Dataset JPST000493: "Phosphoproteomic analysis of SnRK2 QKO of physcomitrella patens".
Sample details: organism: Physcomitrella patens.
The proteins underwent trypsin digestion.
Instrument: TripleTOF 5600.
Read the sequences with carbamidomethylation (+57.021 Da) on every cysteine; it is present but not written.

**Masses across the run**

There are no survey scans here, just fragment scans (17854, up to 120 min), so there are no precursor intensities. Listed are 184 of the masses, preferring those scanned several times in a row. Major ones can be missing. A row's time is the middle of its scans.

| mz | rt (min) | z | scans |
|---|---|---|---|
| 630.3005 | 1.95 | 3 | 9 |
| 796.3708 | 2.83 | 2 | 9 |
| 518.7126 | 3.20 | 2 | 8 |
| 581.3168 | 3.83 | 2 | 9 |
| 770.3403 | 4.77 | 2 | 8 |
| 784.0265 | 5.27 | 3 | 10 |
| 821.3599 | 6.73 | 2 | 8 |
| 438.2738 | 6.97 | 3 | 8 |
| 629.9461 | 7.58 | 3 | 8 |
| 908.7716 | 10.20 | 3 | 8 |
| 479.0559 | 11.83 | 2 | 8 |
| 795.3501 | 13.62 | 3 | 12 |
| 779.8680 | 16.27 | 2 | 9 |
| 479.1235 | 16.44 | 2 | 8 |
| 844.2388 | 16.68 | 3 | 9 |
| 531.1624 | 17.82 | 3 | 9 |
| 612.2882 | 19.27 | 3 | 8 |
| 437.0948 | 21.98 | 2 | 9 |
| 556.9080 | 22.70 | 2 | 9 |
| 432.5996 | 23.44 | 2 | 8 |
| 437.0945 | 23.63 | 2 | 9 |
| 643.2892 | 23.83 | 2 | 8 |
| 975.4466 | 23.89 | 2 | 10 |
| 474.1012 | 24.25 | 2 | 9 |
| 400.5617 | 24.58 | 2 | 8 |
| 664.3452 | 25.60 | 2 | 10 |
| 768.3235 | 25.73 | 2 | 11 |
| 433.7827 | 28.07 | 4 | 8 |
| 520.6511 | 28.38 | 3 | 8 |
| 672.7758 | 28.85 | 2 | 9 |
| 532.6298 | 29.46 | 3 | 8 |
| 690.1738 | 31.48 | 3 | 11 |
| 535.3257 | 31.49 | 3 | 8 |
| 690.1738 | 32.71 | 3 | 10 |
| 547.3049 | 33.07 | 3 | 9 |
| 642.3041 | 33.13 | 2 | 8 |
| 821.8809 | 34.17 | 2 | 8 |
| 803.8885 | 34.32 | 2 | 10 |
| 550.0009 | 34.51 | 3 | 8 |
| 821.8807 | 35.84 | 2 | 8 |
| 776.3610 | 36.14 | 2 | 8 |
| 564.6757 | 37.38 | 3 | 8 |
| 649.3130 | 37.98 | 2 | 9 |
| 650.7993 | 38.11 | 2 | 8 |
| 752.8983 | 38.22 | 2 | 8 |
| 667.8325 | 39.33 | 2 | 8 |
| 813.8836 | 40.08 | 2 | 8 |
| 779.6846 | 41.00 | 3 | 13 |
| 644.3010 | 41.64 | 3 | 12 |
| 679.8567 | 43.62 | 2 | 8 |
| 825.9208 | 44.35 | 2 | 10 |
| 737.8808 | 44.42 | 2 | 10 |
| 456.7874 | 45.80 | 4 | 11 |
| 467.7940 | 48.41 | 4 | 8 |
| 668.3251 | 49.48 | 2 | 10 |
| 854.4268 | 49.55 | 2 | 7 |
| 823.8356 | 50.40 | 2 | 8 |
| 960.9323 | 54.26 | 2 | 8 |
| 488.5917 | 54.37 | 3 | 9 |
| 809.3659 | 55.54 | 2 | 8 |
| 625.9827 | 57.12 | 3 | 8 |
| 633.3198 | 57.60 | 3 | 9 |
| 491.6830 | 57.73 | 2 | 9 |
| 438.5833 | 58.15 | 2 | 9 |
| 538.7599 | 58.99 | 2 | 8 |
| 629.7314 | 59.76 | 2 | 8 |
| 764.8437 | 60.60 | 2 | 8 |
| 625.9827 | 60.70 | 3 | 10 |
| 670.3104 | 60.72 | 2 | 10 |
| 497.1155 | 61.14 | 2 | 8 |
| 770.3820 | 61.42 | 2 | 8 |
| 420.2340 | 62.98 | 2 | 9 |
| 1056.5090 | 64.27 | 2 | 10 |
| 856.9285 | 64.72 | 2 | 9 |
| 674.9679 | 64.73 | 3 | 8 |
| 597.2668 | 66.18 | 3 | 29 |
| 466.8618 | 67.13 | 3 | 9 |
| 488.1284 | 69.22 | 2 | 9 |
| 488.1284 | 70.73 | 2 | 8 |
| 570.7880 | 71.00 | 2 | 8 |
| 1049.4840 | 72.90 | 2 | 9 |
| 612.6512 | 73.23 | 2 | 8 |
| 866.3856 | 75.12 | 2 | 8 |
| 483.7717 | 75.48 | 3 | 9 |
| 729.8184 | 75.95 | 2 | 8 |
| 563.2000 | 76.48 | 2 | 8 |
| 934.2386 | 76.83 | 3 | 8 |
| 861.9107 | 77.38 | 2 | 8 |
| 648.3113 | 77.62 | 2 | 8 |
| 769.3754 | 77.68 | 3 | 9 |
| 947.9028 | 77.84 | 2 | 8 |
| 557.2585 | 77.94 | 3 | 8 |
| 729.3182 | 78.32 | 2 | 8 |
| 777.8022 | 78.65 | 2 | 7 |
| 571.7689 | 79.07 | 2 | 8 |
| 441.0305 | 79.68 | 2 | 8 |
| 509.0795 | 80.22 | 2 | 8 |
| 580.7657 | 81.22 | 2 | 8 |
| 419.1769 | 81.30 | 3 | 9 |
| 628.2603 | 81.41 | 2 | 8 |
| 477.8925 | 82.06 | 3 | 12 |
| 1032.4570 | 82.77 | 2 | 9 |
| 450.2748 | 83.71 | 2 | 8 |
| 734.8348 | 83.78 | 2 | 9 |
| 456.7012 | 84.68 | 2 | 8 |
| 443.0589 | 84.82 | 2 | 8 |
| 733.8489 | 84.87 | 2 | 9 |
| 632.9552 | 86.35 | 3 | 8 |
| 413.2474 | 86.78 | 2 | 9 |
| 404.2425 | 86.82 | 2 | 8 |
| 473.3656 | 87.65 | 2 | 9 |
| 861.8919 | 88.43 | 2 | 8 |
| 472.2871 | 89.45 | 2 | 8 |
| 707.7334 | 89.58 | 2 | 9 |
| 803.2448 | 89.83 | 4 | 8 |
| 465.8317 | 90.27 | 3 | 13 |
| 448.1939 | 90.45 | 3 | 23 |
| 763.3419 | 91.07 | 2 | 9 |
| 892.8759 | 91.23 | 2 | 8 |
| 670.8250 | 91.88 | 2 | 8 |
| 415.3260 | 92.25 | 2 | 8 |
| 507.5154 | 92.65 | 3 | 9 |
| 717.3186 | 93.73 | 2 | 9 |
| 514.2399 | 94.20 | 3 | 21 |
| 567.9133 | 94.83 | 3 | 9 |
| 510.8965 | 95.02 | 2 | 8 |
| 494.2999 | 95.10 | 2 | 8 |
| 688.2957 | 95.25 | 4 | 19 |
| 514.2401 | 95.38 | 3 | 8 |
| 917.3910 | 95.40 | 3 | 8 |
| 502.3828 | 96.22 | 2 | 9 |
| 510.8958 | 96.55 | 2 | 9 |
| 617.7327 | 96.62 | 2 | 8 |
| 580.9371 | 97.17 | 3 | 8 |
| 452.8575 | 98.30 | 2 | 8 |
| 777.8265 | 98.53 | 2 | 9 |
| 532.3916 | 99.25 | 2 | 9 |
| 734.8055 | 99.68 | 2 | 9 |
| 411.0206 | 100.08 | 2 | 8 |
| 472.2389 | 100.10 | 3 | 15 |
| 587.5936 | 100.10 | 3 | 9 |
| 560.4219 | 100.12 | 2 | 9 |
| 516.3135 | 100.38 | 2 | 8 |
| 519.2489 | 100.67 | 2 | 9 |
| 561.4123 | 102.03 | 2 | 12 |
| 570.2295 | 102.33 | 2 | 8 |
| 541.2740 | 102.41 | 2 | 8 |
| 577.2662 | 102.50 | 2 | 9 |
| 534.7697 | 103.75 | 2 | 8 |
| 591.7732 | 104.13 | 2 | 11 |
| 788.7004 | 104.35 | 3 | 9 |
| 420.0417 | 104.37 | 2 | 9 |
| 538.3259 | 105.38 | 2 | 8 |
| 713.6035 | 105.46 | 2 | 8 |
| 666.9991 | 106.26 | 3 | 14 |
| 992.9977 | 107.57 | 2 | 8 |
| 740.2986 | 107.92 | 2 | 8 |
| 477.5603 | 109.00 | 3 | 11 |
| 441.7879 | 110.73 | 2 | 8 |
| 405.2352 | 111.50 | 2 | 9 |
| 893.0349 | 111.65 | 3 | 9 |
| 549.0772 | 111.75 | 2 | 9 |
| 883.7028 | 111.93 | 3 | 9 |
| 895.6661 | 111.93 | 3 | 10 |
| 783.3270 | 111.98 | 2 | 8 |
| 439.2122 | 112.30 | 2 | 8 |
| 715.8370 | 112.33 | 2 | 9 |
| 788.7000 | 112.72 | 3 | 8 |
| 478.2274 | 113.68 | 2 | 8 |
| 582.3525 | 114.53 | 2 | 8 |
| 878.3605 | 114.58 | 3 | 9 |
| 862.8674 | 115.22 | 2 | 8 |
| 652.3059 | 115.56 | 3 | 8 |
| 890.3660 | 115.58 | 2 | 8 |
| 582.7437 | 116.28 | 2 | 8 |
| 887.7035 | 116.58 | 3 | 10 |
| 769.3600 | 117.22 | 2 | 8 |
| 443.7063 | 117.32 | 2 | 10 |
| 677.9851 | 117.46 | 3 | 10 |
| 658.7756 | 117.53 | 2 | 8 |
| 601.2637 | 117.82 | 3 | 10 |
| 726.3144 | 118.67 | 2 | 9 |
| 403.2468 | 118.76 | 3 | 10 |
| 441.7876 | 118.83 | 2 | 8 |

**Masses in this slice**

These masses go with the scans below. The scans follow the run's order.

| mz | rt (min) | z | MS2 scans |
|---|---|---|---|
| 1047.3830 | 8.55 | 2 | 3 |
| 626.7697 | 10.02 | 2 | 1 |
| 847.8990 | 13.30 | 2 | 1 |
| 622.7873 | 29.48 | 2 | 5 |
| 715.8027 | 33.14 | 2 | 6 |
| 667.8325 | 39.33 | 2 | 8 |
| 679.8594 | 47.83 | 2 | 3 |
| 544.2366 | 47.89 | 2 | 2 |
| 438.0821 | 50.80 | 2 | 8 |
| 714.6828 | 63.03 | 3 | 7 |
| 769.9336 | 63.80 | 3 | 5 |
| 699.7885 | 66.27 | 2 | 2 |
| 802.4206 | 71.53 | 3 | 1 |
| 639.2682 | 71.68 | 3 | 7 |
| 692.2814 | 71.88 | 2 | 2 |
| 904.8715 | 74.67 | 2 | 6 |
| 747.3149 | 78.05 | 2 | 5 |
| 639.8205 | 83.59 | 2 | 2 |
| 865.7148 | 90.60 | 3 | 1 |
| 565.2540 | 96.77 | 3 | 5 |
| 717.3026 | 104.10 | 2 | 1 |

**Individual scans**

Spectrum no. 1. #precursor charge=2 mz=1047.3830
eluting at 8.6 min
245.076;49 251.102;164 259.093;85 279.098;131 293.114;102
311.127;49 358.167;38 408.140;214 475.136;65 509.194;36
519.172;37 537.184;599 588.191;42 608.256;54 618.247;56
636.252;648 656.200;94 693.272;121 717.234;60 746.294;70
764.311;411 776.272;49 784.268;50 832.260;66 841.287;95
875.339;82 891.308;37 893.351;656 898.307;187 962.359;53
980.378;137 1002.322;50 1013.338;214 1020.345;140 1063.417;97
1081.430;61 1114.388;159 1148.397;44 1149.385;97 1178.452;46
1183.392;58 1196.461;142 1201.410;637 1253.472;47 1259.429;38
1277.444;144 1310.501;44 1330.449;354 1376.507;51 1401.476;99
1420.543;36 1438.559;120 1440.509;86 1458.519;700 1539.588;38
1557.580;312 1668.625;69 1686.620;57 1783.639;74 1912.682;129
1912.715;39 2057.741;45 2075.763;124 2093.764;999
Peak labels: y2 +EY = 311.127, y5 +DDD = 656.200, y6 +Q = 784.268, y7 +G = 841.287, y8 +G = 898.307, y9 +D = 1013.338, y10 +T = 1114.388, y11 +S = 1201.410, y12 +E = 1330.449, y13 +A = 1401.476, y14 +G = 1458.519, y15 +V = 1557.580, y16 +E = 1686.620, b2 +DY = 279.098, b3 +E = 408.140, b4 +E = 537.184, b5 +V = 636.252, b6 +G = 693.272, b7 +A = 764.311, b8 +E = 893.351, b9 +S = 980.378, b10 +T = 1081.430, b11 +D = 1196.461, b12 +G = 1253.472, b13 +G = 1310.501, b14 +Q = 1438.559, b16 +DD = 1668.625, b17 +D = 1783.639, b18 +E = 1912.682, y2-H2O = 293.114, y11-H2O = 1183.392, y14-H2O = 1440.509, y15-H2O = 1539.588, b4-H2O = 519.172, b5-H2O = 618.247, b7-H2O = 746.294, b8-H2O = 875.339, b10-H2O = 1063.417, b11-H2O = 1178.452, b14-H2O = 1420.543, a2 = 251.102, a5 = 608.256, precursor = 2093.764, int. DE = 245.076, int. EE = 259.093
Call: DYEEVGAESTDGGQDDDEY, probability 0.99

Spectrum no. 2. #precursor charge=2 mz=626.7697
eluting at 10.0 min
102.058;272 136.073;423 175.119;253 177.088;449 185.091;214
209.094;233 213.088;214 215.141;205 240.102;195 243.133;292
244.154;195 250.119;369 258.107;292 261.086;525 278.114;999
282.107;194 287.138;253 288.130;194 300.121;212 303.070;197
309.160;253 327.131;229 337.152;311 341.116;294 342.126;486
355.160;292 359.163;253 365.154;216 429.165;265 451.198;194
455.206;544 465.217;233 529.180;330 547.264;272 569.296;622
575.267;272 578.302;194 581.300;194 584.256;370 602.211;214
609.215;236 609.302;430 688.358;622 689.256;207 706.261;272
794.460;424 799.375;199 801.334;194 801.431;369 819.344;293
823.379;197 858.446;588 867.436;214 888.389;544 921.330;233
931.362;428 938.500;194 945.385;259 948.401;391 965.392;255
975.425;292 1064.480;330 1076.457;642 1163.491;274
Peak labels: y2 +SA = 177.088, y5 +LEQ = 547.264, y8 +PDE = 888.389, y9 +S = 975.425, b2 +NY = 278.114, b6 = 706.261, b7 +L = 819.344, b8 +E = 948.401, b9 +Q = 1076.457, b10 +S = 1163.491, y3-H2O = 287.138, b2-NH3 = 261.086, b7-H2O = 801.334, b8-NH3 = 931.362, a2 = 250.119, a3 = 337.152, int. SPD-H2O = 282.107, int. SPD = 300.121, int. SPDE = 429.165, int. PDELE = 584.256, immonium Y = 136.073
Call: NYSPDELEQSA, probability 0.99

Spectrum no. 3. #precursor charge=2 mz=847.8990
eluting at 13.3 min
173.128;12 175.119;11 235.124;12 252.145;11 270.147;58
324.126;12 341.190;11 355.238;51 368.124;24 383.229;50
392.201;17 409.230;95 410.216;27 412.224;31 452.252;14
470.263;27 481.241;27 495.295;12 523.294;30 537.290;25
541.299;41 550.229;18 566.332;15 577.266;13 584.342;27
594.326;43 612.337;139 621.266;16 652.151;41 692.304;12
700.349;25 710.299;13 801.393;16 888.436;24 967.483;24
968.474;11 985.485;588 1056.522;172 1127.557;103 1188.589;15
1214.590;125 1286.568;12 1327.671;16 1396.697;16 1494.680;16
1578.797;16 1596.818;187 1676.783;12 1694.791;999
Peak labels: y1 +R = 175.119, y3 +PH = 409.230, y4 +Q = 537.290, y5 +Y = 700.349, y6 +T = 801.393, y7 +S = 888.436, y8 +P = 985.485, y9 +A = 1056.522, y10 +A = 1127.557, y11 +S = 1214.590, y12 +L = 1327.671, y13 +S(ph) = 1494.680, b3 +SIS(ph) = 368.124, b12 = 1286.568, y3-NH3 = 392.201, y8-H2O = 967.483, y13-H3PO4 = 1396.697, b3-H3PO4 = 270.147, b4-H3PO4 = 383.229, b5-H3PO4 = 470.263, b5-H2O = 550.229, b6-H3PO4 = 541.299, b6-H2O = 621.266, b7-H3PO4 = 612.337, b7-H2O = 692.304, b12-H3PO4 = 1188.589, a2 = 173.128, precursor = 1694.791
Call: SIS(ph)LSAAPSTYQPHR, probability 0.70 / S(ph)ISLSAAPSTYQPHR, probability 0.25
The doubt is over which residue is modified.

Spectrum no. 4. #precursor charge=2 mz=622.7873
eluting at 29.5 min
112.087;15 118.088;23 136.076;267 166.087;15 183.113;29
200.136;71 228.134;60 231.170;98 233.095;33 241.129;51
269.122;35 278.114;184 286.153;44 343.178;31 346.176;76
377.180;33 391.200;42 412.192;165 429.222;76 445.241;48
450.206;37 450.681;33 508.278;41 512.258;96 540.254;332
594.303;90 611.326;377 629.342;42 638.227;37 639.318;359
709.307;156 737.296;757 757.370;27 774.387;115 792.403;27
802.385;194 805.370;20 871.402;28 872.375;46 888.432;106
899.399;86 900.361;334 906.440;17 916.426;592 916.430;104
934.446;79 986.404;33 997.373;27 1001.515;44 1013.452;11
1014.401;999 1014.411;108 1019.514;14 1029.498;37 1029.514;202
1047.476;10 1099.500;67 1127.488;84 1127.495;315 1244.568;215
Peak labels: y1 +V = 118.088, y2 +I = 231.170, y4 +YN = 508.278, b2 +RE = 286.153, b3 +G = 343.178, b5 +S(ph)Q = 638.227, b6 +V = 737.296, b7 +Y = 900.361, b7^2+ = 450.681, b8 +N = 1014.401, b9 +I = 1127.488, b2-NH3 = 269.122, b4-H3PO4 = 412.192, b5-H3PO4 = 540.254, b6-H3PO4 = 639.318, b7-H3PO4 = 802.385, b8-H3PO4 = 916.426, b8-NH3 = 997.373, b9-H3PO4 = 1029.514, a6 = 709.307, a8 = 986.404, a9 = 1099.500, precursor = 1244.568, int. QV = 228.134, int. YN = 278.114, int. VYN = 377.180, int. QVY = 391.200, immonium R-NH3 = 112.087, immonium Y = 136.076
Call: REGS(ph)QVYNIV, probability 0.99

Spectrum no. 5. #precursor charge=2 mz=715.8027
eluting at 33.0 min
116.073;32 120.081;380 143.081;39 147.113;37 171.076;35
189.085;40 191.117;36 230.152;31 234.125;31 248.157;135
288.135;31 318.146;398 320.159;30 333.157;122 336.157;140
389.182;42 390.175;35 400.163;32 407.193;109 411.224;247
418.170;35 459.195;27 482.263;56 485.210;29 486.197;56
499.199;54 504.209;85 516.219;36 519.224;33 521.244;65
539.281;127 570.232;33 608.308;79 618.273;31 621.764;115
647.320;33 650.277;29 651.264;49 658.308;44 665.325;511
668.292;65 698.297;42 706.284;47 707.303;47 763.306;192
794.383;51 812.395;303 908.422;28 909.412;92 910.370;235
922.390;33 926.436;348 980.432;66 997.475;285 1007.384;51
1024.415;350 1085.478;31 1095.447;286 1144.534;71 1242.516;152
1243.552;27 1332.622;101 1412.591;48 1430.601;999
Peak labels: y1 +K = 147.113, y2 +T = 248.157, y3 +Y = 411.224, y4 +A = 482.263, y5 +G = 539.281, y6 +S(ph) = 706.284, y7 +G = 763.306, y8 +F = 910.370, y9 +N = 1024.415, y10 +A = 1095.447, y11 +F = 1242.516, y11^2+ = 621.764, b2 +ST = 189.085, b3 +F = 336.157, b4 +A = 407.193, b5 +N = 521.244, b6 +F = 668.292, y2-H2O = 230.152, y6-H3PO4 = 608.308, y7-H3PO4 = 665.325, y8-H3PO4 = 812.395, y9-H3PO4 = 926.436, y9-NH3 = 1007.384, y10-H3PO4 = 997.475, y11-H3PO4 = 1144.534, b2-H2O = 171.076, b3-H2O = 318.146, b4-H2O = 389.182, b5-NH3 = 504.209, b6-NH3 = 651.264, b10-H3PO4 = 922.390, b11-H3PO4 = 1085.478, precursor-NH3^2+ = 707.303, precursor = 1430.601, int. TFA = 320.159, int. FAN = 333.157, int. ANFG = 390.175, immonium F = 120.081
Call: STFANFGS(ph)GAYTK, probability 0.99

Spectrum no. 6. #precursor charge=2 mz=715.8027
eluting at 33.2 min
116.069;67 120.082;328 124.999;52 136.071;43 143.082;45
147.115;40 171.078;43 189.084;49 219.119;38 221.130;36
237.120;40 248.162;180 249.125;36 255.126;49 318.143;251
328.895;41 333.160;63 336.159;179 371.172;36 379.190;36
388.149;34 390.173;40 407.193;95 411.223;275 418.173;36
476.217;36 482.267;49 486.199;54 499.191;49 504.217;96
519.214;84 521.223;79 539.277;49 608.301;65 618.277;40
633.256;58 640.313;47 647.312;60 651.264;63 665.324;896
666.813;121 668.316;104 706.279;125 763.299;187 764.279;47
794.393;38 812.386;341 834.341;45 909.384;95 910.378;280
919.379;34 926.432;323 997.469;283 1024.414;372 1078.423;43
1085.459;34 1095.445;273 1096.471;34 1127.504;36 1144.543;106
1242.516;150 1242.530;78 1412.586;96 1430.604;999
The same precursor as scan 5 and at about the same time. Recurring here: that scan's y4, y5, y6, y7, y8, y9, y10 and y11.
Peak labels: y1 +K = 147.115, y2 +T = 248.162, y3 +Y = 411.223, y4 +A = 482.267, y5 +G = 539.277, y6 +S(ph) = 706.279, y7 +G = 763.299, y8 +F = 910.378, y9 +N = 1024.414, y10 +A = 1095.445, y11 +F = 1242.516, b2 +ST = 189.084, b3 +F = 336.159, b4 +A = 407.193, b6 +NF = 668.316, y6-H3PO4 = 608.301, y7-H3PO4 = 665.324, y7-H3PO4^2+ = 333.160, y8-H3PO4 = 812.386, y9-H3PO4 = 926.432, y10-H3PO4 = 997.469, y10-NH3 = 1078.423, y11-H3PO4 = 1144.543, b2-H2O = 171.078, b3-H2O = 318.143, b5-NH3 = 504.217, b11-H3PO4 = 1085.459, a6 = 640.313, precursor-H3PO4^2+ = 666.813, precursor = 1430.604, int. TF-CO = 221.130, int. TF = 249.125, immonium F = 120.082
Call: STFANFGS(ph)GAYTK, probability 0.99

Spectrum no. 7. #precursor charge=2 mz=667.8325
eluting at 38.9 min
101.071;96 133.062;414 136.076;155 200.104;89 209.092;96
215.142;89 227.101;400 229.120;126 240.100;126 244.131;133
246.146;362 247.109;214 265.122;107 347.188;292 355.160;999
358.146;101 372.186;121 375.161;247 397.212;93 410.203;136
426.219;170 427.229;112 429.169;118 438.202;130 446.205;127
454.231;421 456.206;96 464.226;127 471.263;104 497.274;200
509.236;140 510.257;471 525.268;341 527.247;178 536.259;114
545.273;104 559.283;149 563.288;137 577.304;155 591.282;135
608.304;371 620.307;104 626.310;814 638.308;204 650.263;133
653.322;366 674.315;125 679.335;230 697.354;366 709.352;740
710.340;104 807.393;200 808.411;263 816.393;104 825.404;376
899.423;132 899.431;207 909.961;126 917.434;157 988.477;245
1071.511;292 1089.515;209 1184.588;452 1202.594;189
Peak labels: y1 +N = 133.062, y2 +L = 246.146, y3 +T = 347.188, y4 +Y = 510.257, y5 +Q = 638.308, y6 +A = 709.352, y7 +V = 808.411, b5 = 527.247, b6 +V = 626.310, b7 +A = 697.354, b8 +Q = 825.404, b9 +Y = 988.477, b10 +T = 1089.515, b11 +L = 1202.594, y2-NH3 = 229.120, y5-H2O = 620.307, b5-H2O = 509.236, b6-H2O = 608.304, b7-H2O = 679.335, b8-H2O = 807.393, b10-H2O = 1071.511, b11-H2O = 1184.588, int. AQ = 200.104, int. PE-H2O = 209.092, int. PE = 227.101, int. PEQ = 355.160, int. QVAQ = 427.229, int. PEQV = 454.231, int. TPEQ = 456.206, int. PEQVA = 525.268, int. PEQVAQ = 653.322, immonium Q = 101.071, immonium Y = 136.076
Call: ATPEQVAQYTLN, probability 0.99

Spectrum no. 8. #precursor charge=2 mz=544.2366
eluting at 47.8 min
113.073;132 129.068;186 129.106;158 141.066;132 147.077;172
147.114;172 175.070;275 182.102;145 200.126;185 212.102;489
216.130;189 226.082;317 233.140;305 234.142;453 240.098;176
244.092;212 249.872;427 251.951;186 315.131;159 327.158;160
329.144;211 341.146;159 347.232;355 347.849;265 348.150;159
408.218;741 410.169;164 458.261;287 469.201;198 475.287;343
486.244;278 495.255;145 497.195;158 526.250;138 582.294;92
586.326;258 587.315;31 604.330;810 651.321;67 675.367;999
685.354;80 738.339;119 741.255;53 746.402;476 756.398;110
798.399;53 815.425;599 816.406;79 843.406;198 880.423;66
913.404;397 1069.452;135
Peak labels: y1 +K = 147.114, y2 +S = 234.142, y3 +L = 347.232, y4 +Q = 475.287, y5 +E = 604.330, y6 +A = 675.367, y7 +A = 746.402, y8 +S(ph) = 913.404, b2 +SS = 175.070, b7 = 741.255, y2-H2O = 216.130, y4-NH3 = 458.261, y5-H2O = 586.326, y5-NH3 = 587.315, y8-H3PO4 = 815.425, y8-H3PO4^2+ = 408.218, b3-H3PO4 = 244.092, b4-H3PO4 = 315.131, a2 = 147.077, precursor-H3PO4^2+ = 495.255, int. AEQ = 329.144
Call: SSS(ph)AAEQLSK, probability 0.99

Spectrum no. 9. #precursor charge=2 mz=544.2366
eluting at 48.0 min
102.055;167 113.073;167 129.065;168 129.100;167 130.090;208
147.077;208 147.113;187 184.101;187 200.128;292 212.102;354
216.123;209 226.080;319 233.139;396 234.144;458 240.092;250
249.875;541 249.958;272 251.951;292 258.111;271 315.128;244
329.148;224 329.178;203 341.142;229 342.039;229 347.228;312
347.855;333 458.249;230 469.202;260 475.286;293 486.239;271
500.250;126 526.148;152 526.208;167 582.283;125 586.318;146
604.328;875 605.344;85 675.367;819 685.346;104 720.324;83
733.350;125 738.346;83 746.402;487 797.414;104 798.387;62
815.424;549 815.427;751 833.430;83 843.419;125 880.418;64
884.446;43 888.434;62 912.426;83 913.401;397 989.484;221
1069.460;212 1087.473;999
Peak labels: y1 +K = 147.113, y2 +S = 234.144, y3 +L = 347.228, y4 +Q = 475.286, y5 +E = 604.328, y6 +A = 675.367, y7 +A = 746.402, y8 +S(ph) = 913.401, y5-H2O = 586.318, y6-H2O^2+ = 329.178, y8-H3PO4 = 815.427, b4-H3PO4 = 315.128, a2 = 147.077, immonium E = 102.055
Call: SSS(ph)AAEQLSK, probability 0.50 / S(ph)SSAAEQLSK, probability 0.25 / SS(ph)SAAEQLSK, probability 0.25
The doubt is over which residue is modified.

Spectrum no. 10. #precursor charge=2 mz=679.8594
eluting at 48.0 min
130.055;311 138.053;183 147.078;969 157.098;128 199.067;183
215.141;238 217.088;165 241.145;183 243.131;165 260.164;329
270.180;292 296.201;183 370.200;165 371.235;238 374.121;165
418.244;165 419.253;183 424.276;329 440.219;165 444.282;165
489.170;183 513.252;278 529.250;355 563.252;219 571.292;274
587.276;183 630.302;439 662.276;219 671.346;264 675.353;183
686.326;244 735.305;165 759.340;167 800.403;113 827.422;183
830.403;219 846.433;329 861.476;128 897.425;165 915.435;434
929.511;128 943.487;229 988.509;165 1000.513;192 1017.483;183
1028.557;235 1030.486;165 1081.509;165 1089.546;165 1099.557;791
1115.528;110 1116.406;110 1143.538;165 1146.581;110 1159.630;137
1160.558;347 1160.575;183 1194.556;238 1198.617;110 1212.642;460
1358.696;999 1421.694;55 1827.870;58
Peak labels: y1 +Q = 147.078, y2 +I = 260.164, y4 +LA = 444.282, y9 = 988.509, y10 +T = 1089.546, b2 +GV = 157.098, b3 +I = 270.180, b4 +T = 371.235, b7 +AED = 686.326, b9 +TQ = 915.435, b11 +LA = 1099.557, b12 +I = 1212.642, y2-NH3 = 243.131, b9-H2O = 897.425, precursor-NH3^2+ = 671.346
Call: GVITAEDTQLAIQ, probability 0.98

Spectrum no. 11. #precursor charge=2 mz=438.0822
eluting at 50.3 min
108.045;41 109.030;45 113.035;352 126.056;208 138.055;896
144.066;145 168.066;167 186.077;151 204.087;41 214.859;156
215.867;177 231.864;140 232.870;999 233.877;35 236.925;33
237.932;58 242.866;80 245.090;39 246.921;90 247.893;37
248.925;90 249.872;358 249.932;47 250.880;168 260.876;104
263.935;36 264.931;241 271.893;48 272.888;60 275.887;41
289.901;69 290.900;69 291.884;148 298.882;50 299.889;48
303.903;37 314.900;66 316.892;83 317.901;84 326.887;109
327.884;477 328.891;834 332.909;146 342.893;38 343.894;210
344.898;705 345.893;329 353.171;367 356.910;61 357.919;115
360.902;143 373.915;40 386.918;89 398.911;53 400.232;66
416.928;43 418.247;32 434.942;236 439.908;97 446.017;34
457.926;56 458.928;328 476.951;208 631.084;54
Peak labels: nothing assigned
Call: unidentified

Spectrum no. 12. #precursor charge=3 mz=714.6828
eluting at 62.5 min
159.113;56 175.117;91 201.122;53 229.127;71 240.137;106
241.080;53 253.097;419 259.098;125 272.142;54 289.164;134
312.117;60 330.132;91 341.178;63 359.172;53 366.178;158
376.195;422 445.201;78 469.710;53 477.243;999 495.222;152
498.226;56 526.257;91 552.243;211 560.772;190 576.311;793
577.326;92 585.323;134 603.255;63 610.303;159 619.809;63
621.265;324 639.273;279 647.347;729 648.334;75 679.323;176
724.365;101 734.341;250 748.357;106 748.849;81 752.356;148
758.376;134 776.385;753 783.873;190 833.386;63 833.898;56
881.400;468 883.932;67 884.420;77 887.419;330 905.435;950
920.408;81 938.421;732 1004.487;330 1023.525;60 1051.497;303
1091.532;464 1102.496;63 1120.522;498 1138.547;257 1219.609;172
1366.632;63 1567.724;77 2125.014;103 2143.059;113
Peak labels: y1 +R = 175.117, y2 +N = 289.164, y3 +S = 376.195, y4 +T = 477.243, y5 +V = 576.311, y6 +A = 647.347, y7 +E = 776.385, y8 +E = 905.435, y9 +V = 1004.487, y10 +S = 1091.532, b2 +DH = 253.097, b3 +I = 366.178, b4 +E = 495.222, b5 +G = 552.243, b6 +S = 639.273, b7 +L = 752.356, b8 +E = 881.400, b9 +G = 938.421, b9^2+ = 469.710, b10 +L = 1051.497, b10^2+ = 526.257, b11 +S = 1138.547, b13 +VE = 1366.632, b14^2+ +E = 748.357, b15^2+ +A = 783.873, b17^2+ +VT = 883.932, y3-NH3 = 359.172, y7-H2O = 758.376, y8-H2O = 887.419, b6-H2O = 621.265, b7-H2O = 734.341, b9-H2O = 920.408, b11-H2O = 1120.522, b11-H2O^2+ = 560.772, b12-H2O = 1219.609, b12-H2O^2+ = 610.303, a7 = 724.365, int. SL = 201.122, int. EEA-H2O = 312.117, int. EEA = 330.132
Call: DHIEGSLEGLSVEEAVTSNR, probability 0.99

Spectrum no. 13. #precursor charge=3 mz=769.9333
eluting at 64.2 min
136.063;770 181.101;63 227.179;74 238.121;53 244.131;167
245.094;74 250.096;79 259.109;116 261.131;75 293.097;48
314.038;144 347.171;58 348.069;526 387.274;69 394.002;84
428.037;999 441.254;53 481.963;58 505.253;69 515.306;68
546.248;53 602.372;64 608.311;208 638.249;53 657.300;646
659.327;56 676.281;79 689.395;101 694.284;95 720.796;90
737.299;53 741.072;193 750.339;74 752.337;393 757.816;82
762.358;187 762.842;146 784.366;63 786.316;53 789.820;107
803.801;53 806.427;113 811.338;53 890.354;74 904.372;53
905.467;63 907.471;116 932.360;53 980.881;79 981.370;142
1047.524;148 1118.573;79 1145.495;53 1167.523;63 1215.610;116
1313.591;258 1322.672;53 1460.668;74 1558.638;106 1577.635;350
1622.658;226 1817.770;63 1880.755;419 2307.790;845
Peak labels: nothing assigned
Call: no reliable match

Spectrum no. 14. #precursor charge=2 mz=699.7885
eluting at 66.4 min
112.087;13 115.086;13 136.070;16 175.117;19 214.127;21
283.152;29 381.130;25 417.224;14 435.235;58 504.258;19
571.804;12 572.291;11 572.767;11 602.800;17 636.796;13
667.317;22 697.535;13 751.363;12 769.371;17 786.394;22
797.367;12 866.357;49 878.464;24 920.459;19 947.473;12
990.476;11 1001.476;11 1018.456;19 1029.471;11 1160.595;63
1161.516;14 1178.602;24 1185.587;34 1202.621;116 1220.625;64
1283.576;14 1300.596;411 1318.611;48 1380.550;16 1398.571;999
Peak labels: y1 +R = 175.117, y3 +PY = 435.235, y7 = 1018.456, b2 +GR = 214.127, b3 +S(ph) = 381.130, y3-H2O = 417.224, y4-H3PO4 = 504.258, y5-H3PO4 = 667.317, y7-H3PO4 = 920.459, b3-H3PO4 = 283.152, b7-H3PO4 = 866.357, precursor = 1398.571, immonium R-NH3 = 112.087
Call: GRS(ph)PRYS(ph)PYR, probability 0.90

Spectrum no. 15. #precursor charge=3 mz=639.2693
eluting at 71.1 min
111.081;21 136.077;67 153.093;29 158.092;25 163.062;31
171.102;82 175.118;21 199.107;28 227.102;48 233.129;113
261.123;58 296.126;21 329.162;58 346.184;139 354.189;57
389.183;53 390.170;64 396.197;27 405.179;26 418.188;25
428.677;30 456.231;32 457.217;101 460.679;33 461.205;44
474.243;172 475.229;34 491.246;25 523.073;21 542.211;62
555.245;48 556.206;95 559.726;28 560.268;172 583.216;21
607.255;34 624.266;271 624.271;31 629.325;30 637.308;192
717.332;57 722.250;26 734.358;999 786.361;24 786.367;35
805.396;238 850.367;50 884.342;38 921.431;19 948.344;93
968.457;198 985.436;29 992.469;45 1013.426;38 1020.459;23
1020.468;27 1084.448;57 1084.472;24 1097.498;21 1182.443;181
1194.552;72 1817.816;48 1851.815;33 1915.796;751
Peak labels: y1 +R = 175.118, y4 +GGG = 346.184, y5 +Q = 474.243, y6 +Y = 637.308, y7 +P = 734.358, y8 +A = 805.396, y9 +Y = 968.457, y10 +E = 1097.498, y11 +P = 1194.552, b3 +NM(ox)R = 418.188, b4 +H = 555.245, b5 +S(ph) = 722.250, b7 +PE = 948.344, b8^2+ +Y = 556.206, b9 +A = 1182.443, y1-NH3 = 158.092, y4-NH3 = 329.162, y5-NH3 = 457.217, y7-NH3 = 717.332, b3-CH4SO = 354.189, b4-CH4SO = 491.246, b5-H3PO4 = 624.266, b7-H3PO4 = 850.367, b7-CH4SO = 884.342, b8-H3PO4 = 1013.426, b9-H3PO4 = 1084.472, b9-NH3^2+ = 583.216, precursor = 1915.796, int. PE-CO = 199.107, int. PE = 227.102, int. PY-CO = 233.129, int. PY = 261.123, int. PYQ = 389.183, int. PEY = 390.170, int. PEYA = 461.205, immonium Y = 136.077
Call: NM(ox)RHS(ph)PEYAPYQGGGR, probability 0.99

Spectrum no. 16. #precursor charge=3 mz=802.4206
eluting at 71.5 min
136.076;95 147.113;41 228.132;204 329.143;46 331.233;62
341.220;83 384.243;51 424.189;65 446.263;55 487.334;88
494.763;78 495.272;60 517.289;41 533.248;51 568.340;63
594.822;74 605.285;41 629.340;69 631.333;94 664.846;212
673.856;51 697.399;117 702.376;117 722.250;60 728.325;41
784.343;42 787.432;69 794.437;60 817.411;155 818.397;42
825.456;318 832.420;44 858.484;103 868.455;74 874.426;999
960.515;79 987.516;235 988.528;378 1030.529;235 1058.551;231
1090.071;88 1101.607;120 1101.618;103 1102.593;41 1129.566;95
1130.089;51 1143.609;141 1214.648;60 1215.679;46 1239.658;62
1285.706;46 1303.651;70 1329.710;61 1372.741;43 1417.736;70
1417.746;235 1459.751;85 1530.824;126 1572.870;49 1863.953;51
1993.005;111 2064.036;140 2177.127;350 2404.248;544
Peak labels: y1 +K = 147.113, y3 +AI = 331.233, y4 +D = 446.263, y5 +A = 517.289, y6 +N = 631.333, y7 +A = 702.376, y8 +D = 817.411, y9 +G = 874.426, y10 +L = 987.516, y11 +A = 1058.551, y12 +A = 1129.566, y14 +SS = 1303.651, b6 = 697.399, b7 +Q = 825.456, b8 +Y = 988.528, b8^2+ = 494.763, b9 +L = 1101.607, b10^2+ +S = 594.822, b12^2+ +SA = 673.856, b13 +A = 1417.746, b14 +L = 1530.824, b15^2+ +G = 794.437, b11-H2O^2+ = 629.340, b12-H2O^2+ = 664.846, precursor = 2404.248, int. VQ = 228.132, int. AEQ = 329.143, int. VQL = 341.220, immonium Y = 136.076
Call: RVQLAEQYLSSAALGDANADAIK isolated at M+1, probability 0.90

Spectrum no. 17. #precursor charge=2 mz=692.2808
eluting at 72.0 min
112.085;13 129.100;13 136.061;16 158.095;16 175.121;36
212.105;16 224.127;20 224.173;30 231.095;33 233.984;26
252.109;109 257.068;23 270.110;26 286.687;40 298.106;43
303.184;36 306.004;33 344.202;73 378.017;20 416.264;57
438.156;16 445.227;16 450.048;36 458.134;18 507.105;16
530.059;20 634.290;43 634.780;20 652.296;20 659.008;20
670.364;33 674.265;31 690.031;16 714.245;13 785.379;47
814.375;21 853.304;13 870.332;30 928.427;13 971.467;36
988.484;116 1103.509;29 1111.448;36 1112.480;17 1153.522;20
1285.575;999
Peak labels: y1 +R = 175.121, y2 +Q = 303.184, y3 +I = 416.264, y5^2+ +DR = 344.202, y8 +GED = 988.484, y9 +D = 1103.509, y1-NH3 = 158.095, y5-NH3 = 670.364, y6-NH3 = 785.379, y8-NH3 = 971.467, b3-H3PO4 = 298.106, b8-H3PO4 = 870.332, b10-H3PO4 = 1111.448
Call: (ac)-AS(ph)DGEDDRIQR, probability 0.99

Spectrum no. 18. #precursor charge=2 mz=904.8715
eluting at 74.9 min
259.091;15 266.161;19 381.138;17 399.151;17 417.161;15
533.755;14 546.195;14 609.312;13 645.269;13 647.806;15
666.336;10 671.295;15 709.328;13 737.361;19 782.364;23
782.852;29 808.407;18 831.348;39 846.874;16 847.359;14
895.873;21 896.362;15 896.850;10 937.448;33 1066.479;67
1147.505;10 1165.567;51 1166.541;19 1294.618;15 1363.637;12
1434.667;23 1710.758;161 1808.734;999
Peak labels: b2 +KH = 266.161, b5 +NQT = 609.312, b6 +G = 666.336, b7 +A = 737.361, b8 +A = 808.407, b9 +E = 937.448, b10 +E = 1066.479, b10^2+ = 533.755, b11 +V = 1165.567, b12 +E = 1294.618, b12^2+ = 647.806, b15^2+ +S(ph)AE = 831.348, y2-H2O = 259.091, y4-H3PO4 = 417.161, y5-H3PO4 = 546.195, y6-H3PO4 = 645.269, b13-H3PO4 = 1363.637, b14-H3PO4 = 1434.667, b15-H3PO4^2+ = 782.364, precursor-H2O^2+ = 895.873, precursor-NH3^2+ = 896.362, precursor = 1808.734
Call: KHNQTGAAEEVES(ph)AEE, probability 0.99

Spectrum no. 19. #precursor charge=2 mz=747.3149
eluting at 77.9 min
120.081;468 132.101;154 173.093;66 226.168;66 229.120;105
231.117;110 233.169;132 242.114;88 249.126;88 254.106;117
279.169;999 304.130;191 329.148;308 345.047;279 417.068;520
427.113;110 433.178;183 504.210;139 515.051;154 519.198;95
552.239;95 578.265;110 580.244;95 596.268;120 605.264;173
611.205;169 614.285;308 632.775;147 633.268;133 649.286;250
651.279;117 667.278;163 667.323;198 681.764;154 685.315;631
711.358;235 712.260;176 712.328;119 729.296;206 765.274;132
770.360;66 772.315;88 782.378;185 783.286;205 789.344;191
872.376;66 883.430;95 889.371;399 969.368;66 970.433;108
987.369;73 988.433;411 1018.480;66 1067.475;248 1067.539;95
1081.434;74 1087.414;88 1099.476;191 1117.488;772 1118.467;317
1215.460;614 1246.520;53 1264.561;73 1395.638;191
Peak labels: y1 +L = 132.101, y2 +F = 279.169, y7 = 782.378, y8 +T = 883.430, b2 +TA = 173.093, b6 = 611.205, b7 +T = 712.260, b8 +A = 783.286, b10 +GM(ox) = 987.369, b12 +VE = 1215.460, b3-H2O = 242.114, b4-H3PO4 = 329.148, b7-H3PO4 = 614.285, b8-H3PO4 = 685.315, b8-H2O = 765.274, b10-H3PO4 = 889.371, b11-H3PO4 = 988.433, b12-H3PO4 = 1117.488, b13-H3PO4 = 1264.561, int. VE = 229.120, int. GM(ox)V = 304.130, int. GM(ox)VE = 433.178, immonium F = 120.081
Call: TASS(ph)PSTAGM(ox)VEFL, probability 0.65 / TAS(ph)SPSTAGM(ox)VEFL, probability 0.20 / T(ph)ASSPSTAGM(ox)VEFL, probability 0.10
The doubt is over which residue is modified.

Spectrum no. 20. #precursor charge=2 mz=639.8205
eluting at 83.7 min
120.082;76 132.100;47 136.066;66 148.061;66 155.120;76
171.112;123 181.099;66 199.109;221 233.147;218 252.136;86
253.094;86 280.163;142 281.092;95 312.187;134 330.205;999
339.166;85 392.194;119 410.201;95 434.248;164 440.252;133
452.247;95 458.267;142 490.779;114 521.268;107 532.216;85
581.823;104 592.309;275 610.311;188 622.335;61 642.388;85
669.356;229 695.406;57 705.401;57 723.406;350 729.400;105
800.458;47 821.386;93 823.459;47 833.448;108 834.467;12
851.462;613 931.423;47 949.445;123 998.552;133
Peak labels: y1 +L = 132.100, y2 +T = 233.147, y3 +P = 330.205, y4 +Q = 458.267, y6 +AL = 642.388, y8 +AS = 800.458, y10 +PT = 998.552, b2 +S(ph)L = 281.092, b8 = 821.386, b9 +Q = 949.445, y3-H2O = 312.187, y4-H2O = 440.252, b3-H3PO4 = 280.163, b5-H3PO4 = 452.247, b5-H2O = 532.216, b8-H3PO4 = 723.406, b9-H3PO4 = 851.462, b9-H2O = 931.423, a2 = 253.094, int. PT-CO = 171.112, int. PT-H2O = 181.099, int. PT = 199.109
Call: S(ph)LPTASALQPTL, probability 0.95

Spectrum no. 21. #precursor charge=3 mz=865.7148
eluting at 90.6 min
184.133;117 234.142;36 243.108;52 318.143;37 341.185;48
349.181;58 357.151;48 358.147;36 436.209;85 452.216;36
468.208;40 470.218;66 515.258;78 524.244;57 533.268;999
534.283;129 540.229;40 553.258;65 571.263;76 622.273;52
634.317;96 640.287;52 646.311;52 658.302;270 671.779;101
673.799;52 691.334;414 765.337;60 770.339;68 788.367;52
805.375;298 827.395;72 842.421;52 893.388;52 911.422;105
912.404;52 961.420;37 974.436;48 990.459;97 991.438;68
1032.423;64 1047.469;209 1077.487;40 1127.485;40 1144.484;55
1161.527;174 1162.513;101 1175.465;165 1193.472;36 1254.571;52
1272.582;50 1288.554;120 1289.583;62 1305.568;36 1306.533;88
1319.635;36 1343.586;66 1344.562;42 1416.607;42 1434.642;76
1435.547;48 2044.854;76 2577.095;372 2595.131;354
Peak labels: y3 +SSR = 349.181, y4 +S = 436.209, y5 +P = 533.268, y6 +T = 634.317, y7 +G = 691.334, y8 +N = 805.375, y10 +GQ = 990.459, y11 +G = 1047.469, y11^2+ = 524.244, y12 +N = 1161.527, y13 +Q = 1289.583, b4 = 341.185, b6 +TE = 571.263, b7 +S = 658.302, b12 = 1193.472, b13 +L = 1306.533, b14 +Q = 1434.642, y5-H2O = 515.258, y8-NH3 = 788.367, y12-NH3 = 1144.484, y13-NH3 = 1272.582, b6-H2O = 553.258, b7-H2O = 640.287, b10-H3PO4 = 911.422, b12-H2O = 1175.465, b13-H2O = 1288.554, b14-H2O = 1416.607, b21-H2O = 2044.854, precursor = 2595.131, int. QN = 243.108, int. QNGG = 357.151
Call: TPAATESPSS(ph)PSLQNGGQNGTPSSSR, probability 0.70 / TPAATESPS(ph)SPSLQNGGQNGTPSSSR, probability 0.20
The doubt is over which residue is modified.

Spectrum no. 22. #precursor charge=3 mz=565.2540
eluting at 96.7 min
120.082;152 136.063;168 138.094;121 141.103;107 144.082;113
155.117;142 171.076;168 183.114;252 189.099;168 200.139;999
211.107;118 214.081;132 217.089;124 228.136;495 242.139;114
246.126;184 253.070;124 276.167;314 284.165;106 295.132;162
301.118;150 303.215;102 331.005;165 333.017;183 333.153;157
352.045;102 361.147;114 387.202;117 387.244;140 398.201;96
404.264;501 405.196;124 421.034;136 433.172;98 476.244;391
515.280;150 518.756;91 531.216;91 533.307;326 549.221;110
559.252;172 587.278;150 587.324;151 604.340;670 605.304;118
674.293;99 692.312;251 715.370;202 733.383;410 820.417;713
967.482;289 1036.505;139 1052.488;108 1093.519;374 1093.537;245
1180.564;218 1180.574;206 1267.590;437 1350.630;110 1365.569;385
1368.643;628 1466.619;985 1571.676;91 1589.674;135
Peak labels: y2 +RK = 303.215, y3 +T = 404.264, y4 +E = 533.307, y5 +A = 604.340, y6 +E = 733.383, y7 +S = 820.417, y8 +F = 967.482, y12 = 1365.569, y13 +T = 1466.619, b2 +NL = 228.136, y5-NH3 = 587.324, y6-H2O = 715.370, y9-H3PO4 = 1036.505, y9-H3PO4^2+ = 518.756, y10-H3PO4 = 1093.519, y11-H3PO4 = 1180.564, y12-H3PO4 = 1267.590, y12-H2O^2+ = 674.293, y13-H3PO4 = 1368.643, b2-NH3 = 211.107, b4-H2O = 398.201, a2 = 200.139, precursor-H2O^3+ = 559.252, int. ETR = 387.202, immonium F = 120.082
Call: NLTSSGS(ph)FSEAETRK, probability 0.95

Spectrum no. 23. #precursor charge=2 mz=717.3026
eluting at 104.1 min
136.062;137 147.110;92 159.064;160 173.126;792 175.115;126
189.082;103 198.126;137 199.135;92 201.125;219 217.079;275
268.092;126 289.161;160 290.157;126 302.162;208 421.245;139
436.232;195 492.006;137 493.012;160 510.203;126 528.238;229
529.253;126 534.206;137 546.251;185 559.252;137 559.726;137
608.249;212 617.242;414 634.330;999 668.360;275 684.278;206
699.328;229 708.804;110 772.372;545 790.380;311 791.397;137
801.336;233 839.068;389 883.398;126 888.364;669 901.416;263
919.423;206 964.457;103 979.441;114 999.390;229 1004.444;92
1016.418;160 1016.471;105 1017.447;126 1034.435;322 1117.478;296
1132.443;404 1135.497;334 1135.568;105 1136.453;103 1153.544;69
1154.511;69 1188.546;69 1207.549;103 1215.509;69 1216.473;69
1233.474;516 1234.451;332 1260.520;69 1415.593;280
Peak labels: y1 +R = 175.115, y2 +N = 289.161, y3 +F = 436.232, y5 +PT = 634.330, y6 +S(ph) = 801.336, y7 +S = 888.364, y9 +DE = 1132.443, y10 +T = 1233.474, y10^2+ = 617.242, b2 +SI = 201.125, b5 +TDE = 546.251, y7-H3PO4 = 790.380, y8-H3PO4 = 919.423, y8-H2O = 999.390, y9-H3PO4 = 1034.435, y10-H3PO4 = 1135.497, y10-NH3 = 1216.473, y10-H2O^2+ = 608.249, b5-H2O = 528.238, a2 = 173.126
Call: SITDESS(ph)PTFNR, probability 0.95

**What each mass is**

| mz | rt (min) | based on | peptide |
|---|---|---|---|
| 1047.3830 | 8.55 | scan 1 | DYEEVGAESTDGGQDDDEY |
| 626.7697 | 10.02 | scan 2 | NYSPDELEQSA |
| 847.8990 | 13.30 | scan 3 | SIS(ph)LSAAPSTYQPHR (site uncertain) |
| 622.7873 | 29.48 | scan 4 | REGS(ph)QVYNIV |
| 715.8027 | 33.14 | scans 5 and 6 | STFANFGS(ph)GAYTK |
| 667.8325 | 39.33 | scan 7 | ATPEQVAQYTLN |
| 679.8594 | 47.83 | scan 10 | GVITAEDTQLAIQ |
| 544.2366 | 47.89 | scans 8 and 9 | SSS(ph)AAEQLSK |
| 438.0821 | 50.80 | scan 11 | unknown |
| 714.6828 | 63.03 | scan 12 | DHIEGSLEGLSVEEAVTSNR |
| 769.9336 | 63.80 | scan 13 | unknown |
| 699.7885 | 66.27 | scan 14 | GRS(ph)PRYS(ph)PYR |
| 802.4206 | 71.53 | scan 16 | RVQLAEQYLSSAALGDANADAIK isolated at M+1 |
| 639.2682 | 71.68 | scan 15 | NM(ox)RHS(ph)PEYAPYQGGGR |
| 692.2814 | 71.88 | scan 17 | (ac)-AS(ph)DGEDDRIQR |
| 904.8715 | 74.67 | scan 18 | KHNQTGAAEEVES(ph)AEE |
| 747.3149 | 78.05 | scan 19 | TASS(ph)PSTAGM(ox)VEFL (site uncertain) |
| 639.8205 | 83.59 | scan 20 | S(ph)LPTASALQPTL |
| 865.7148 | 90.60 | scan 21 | TPAATESPSS(ph)PSLQNGGQNGTPSSSR (site uncertain) |
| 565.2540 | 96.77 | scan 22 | NLTSSGS(ph)FSEAETRK |
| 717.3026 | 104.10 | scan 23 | SITDESS(ph)PTFNR |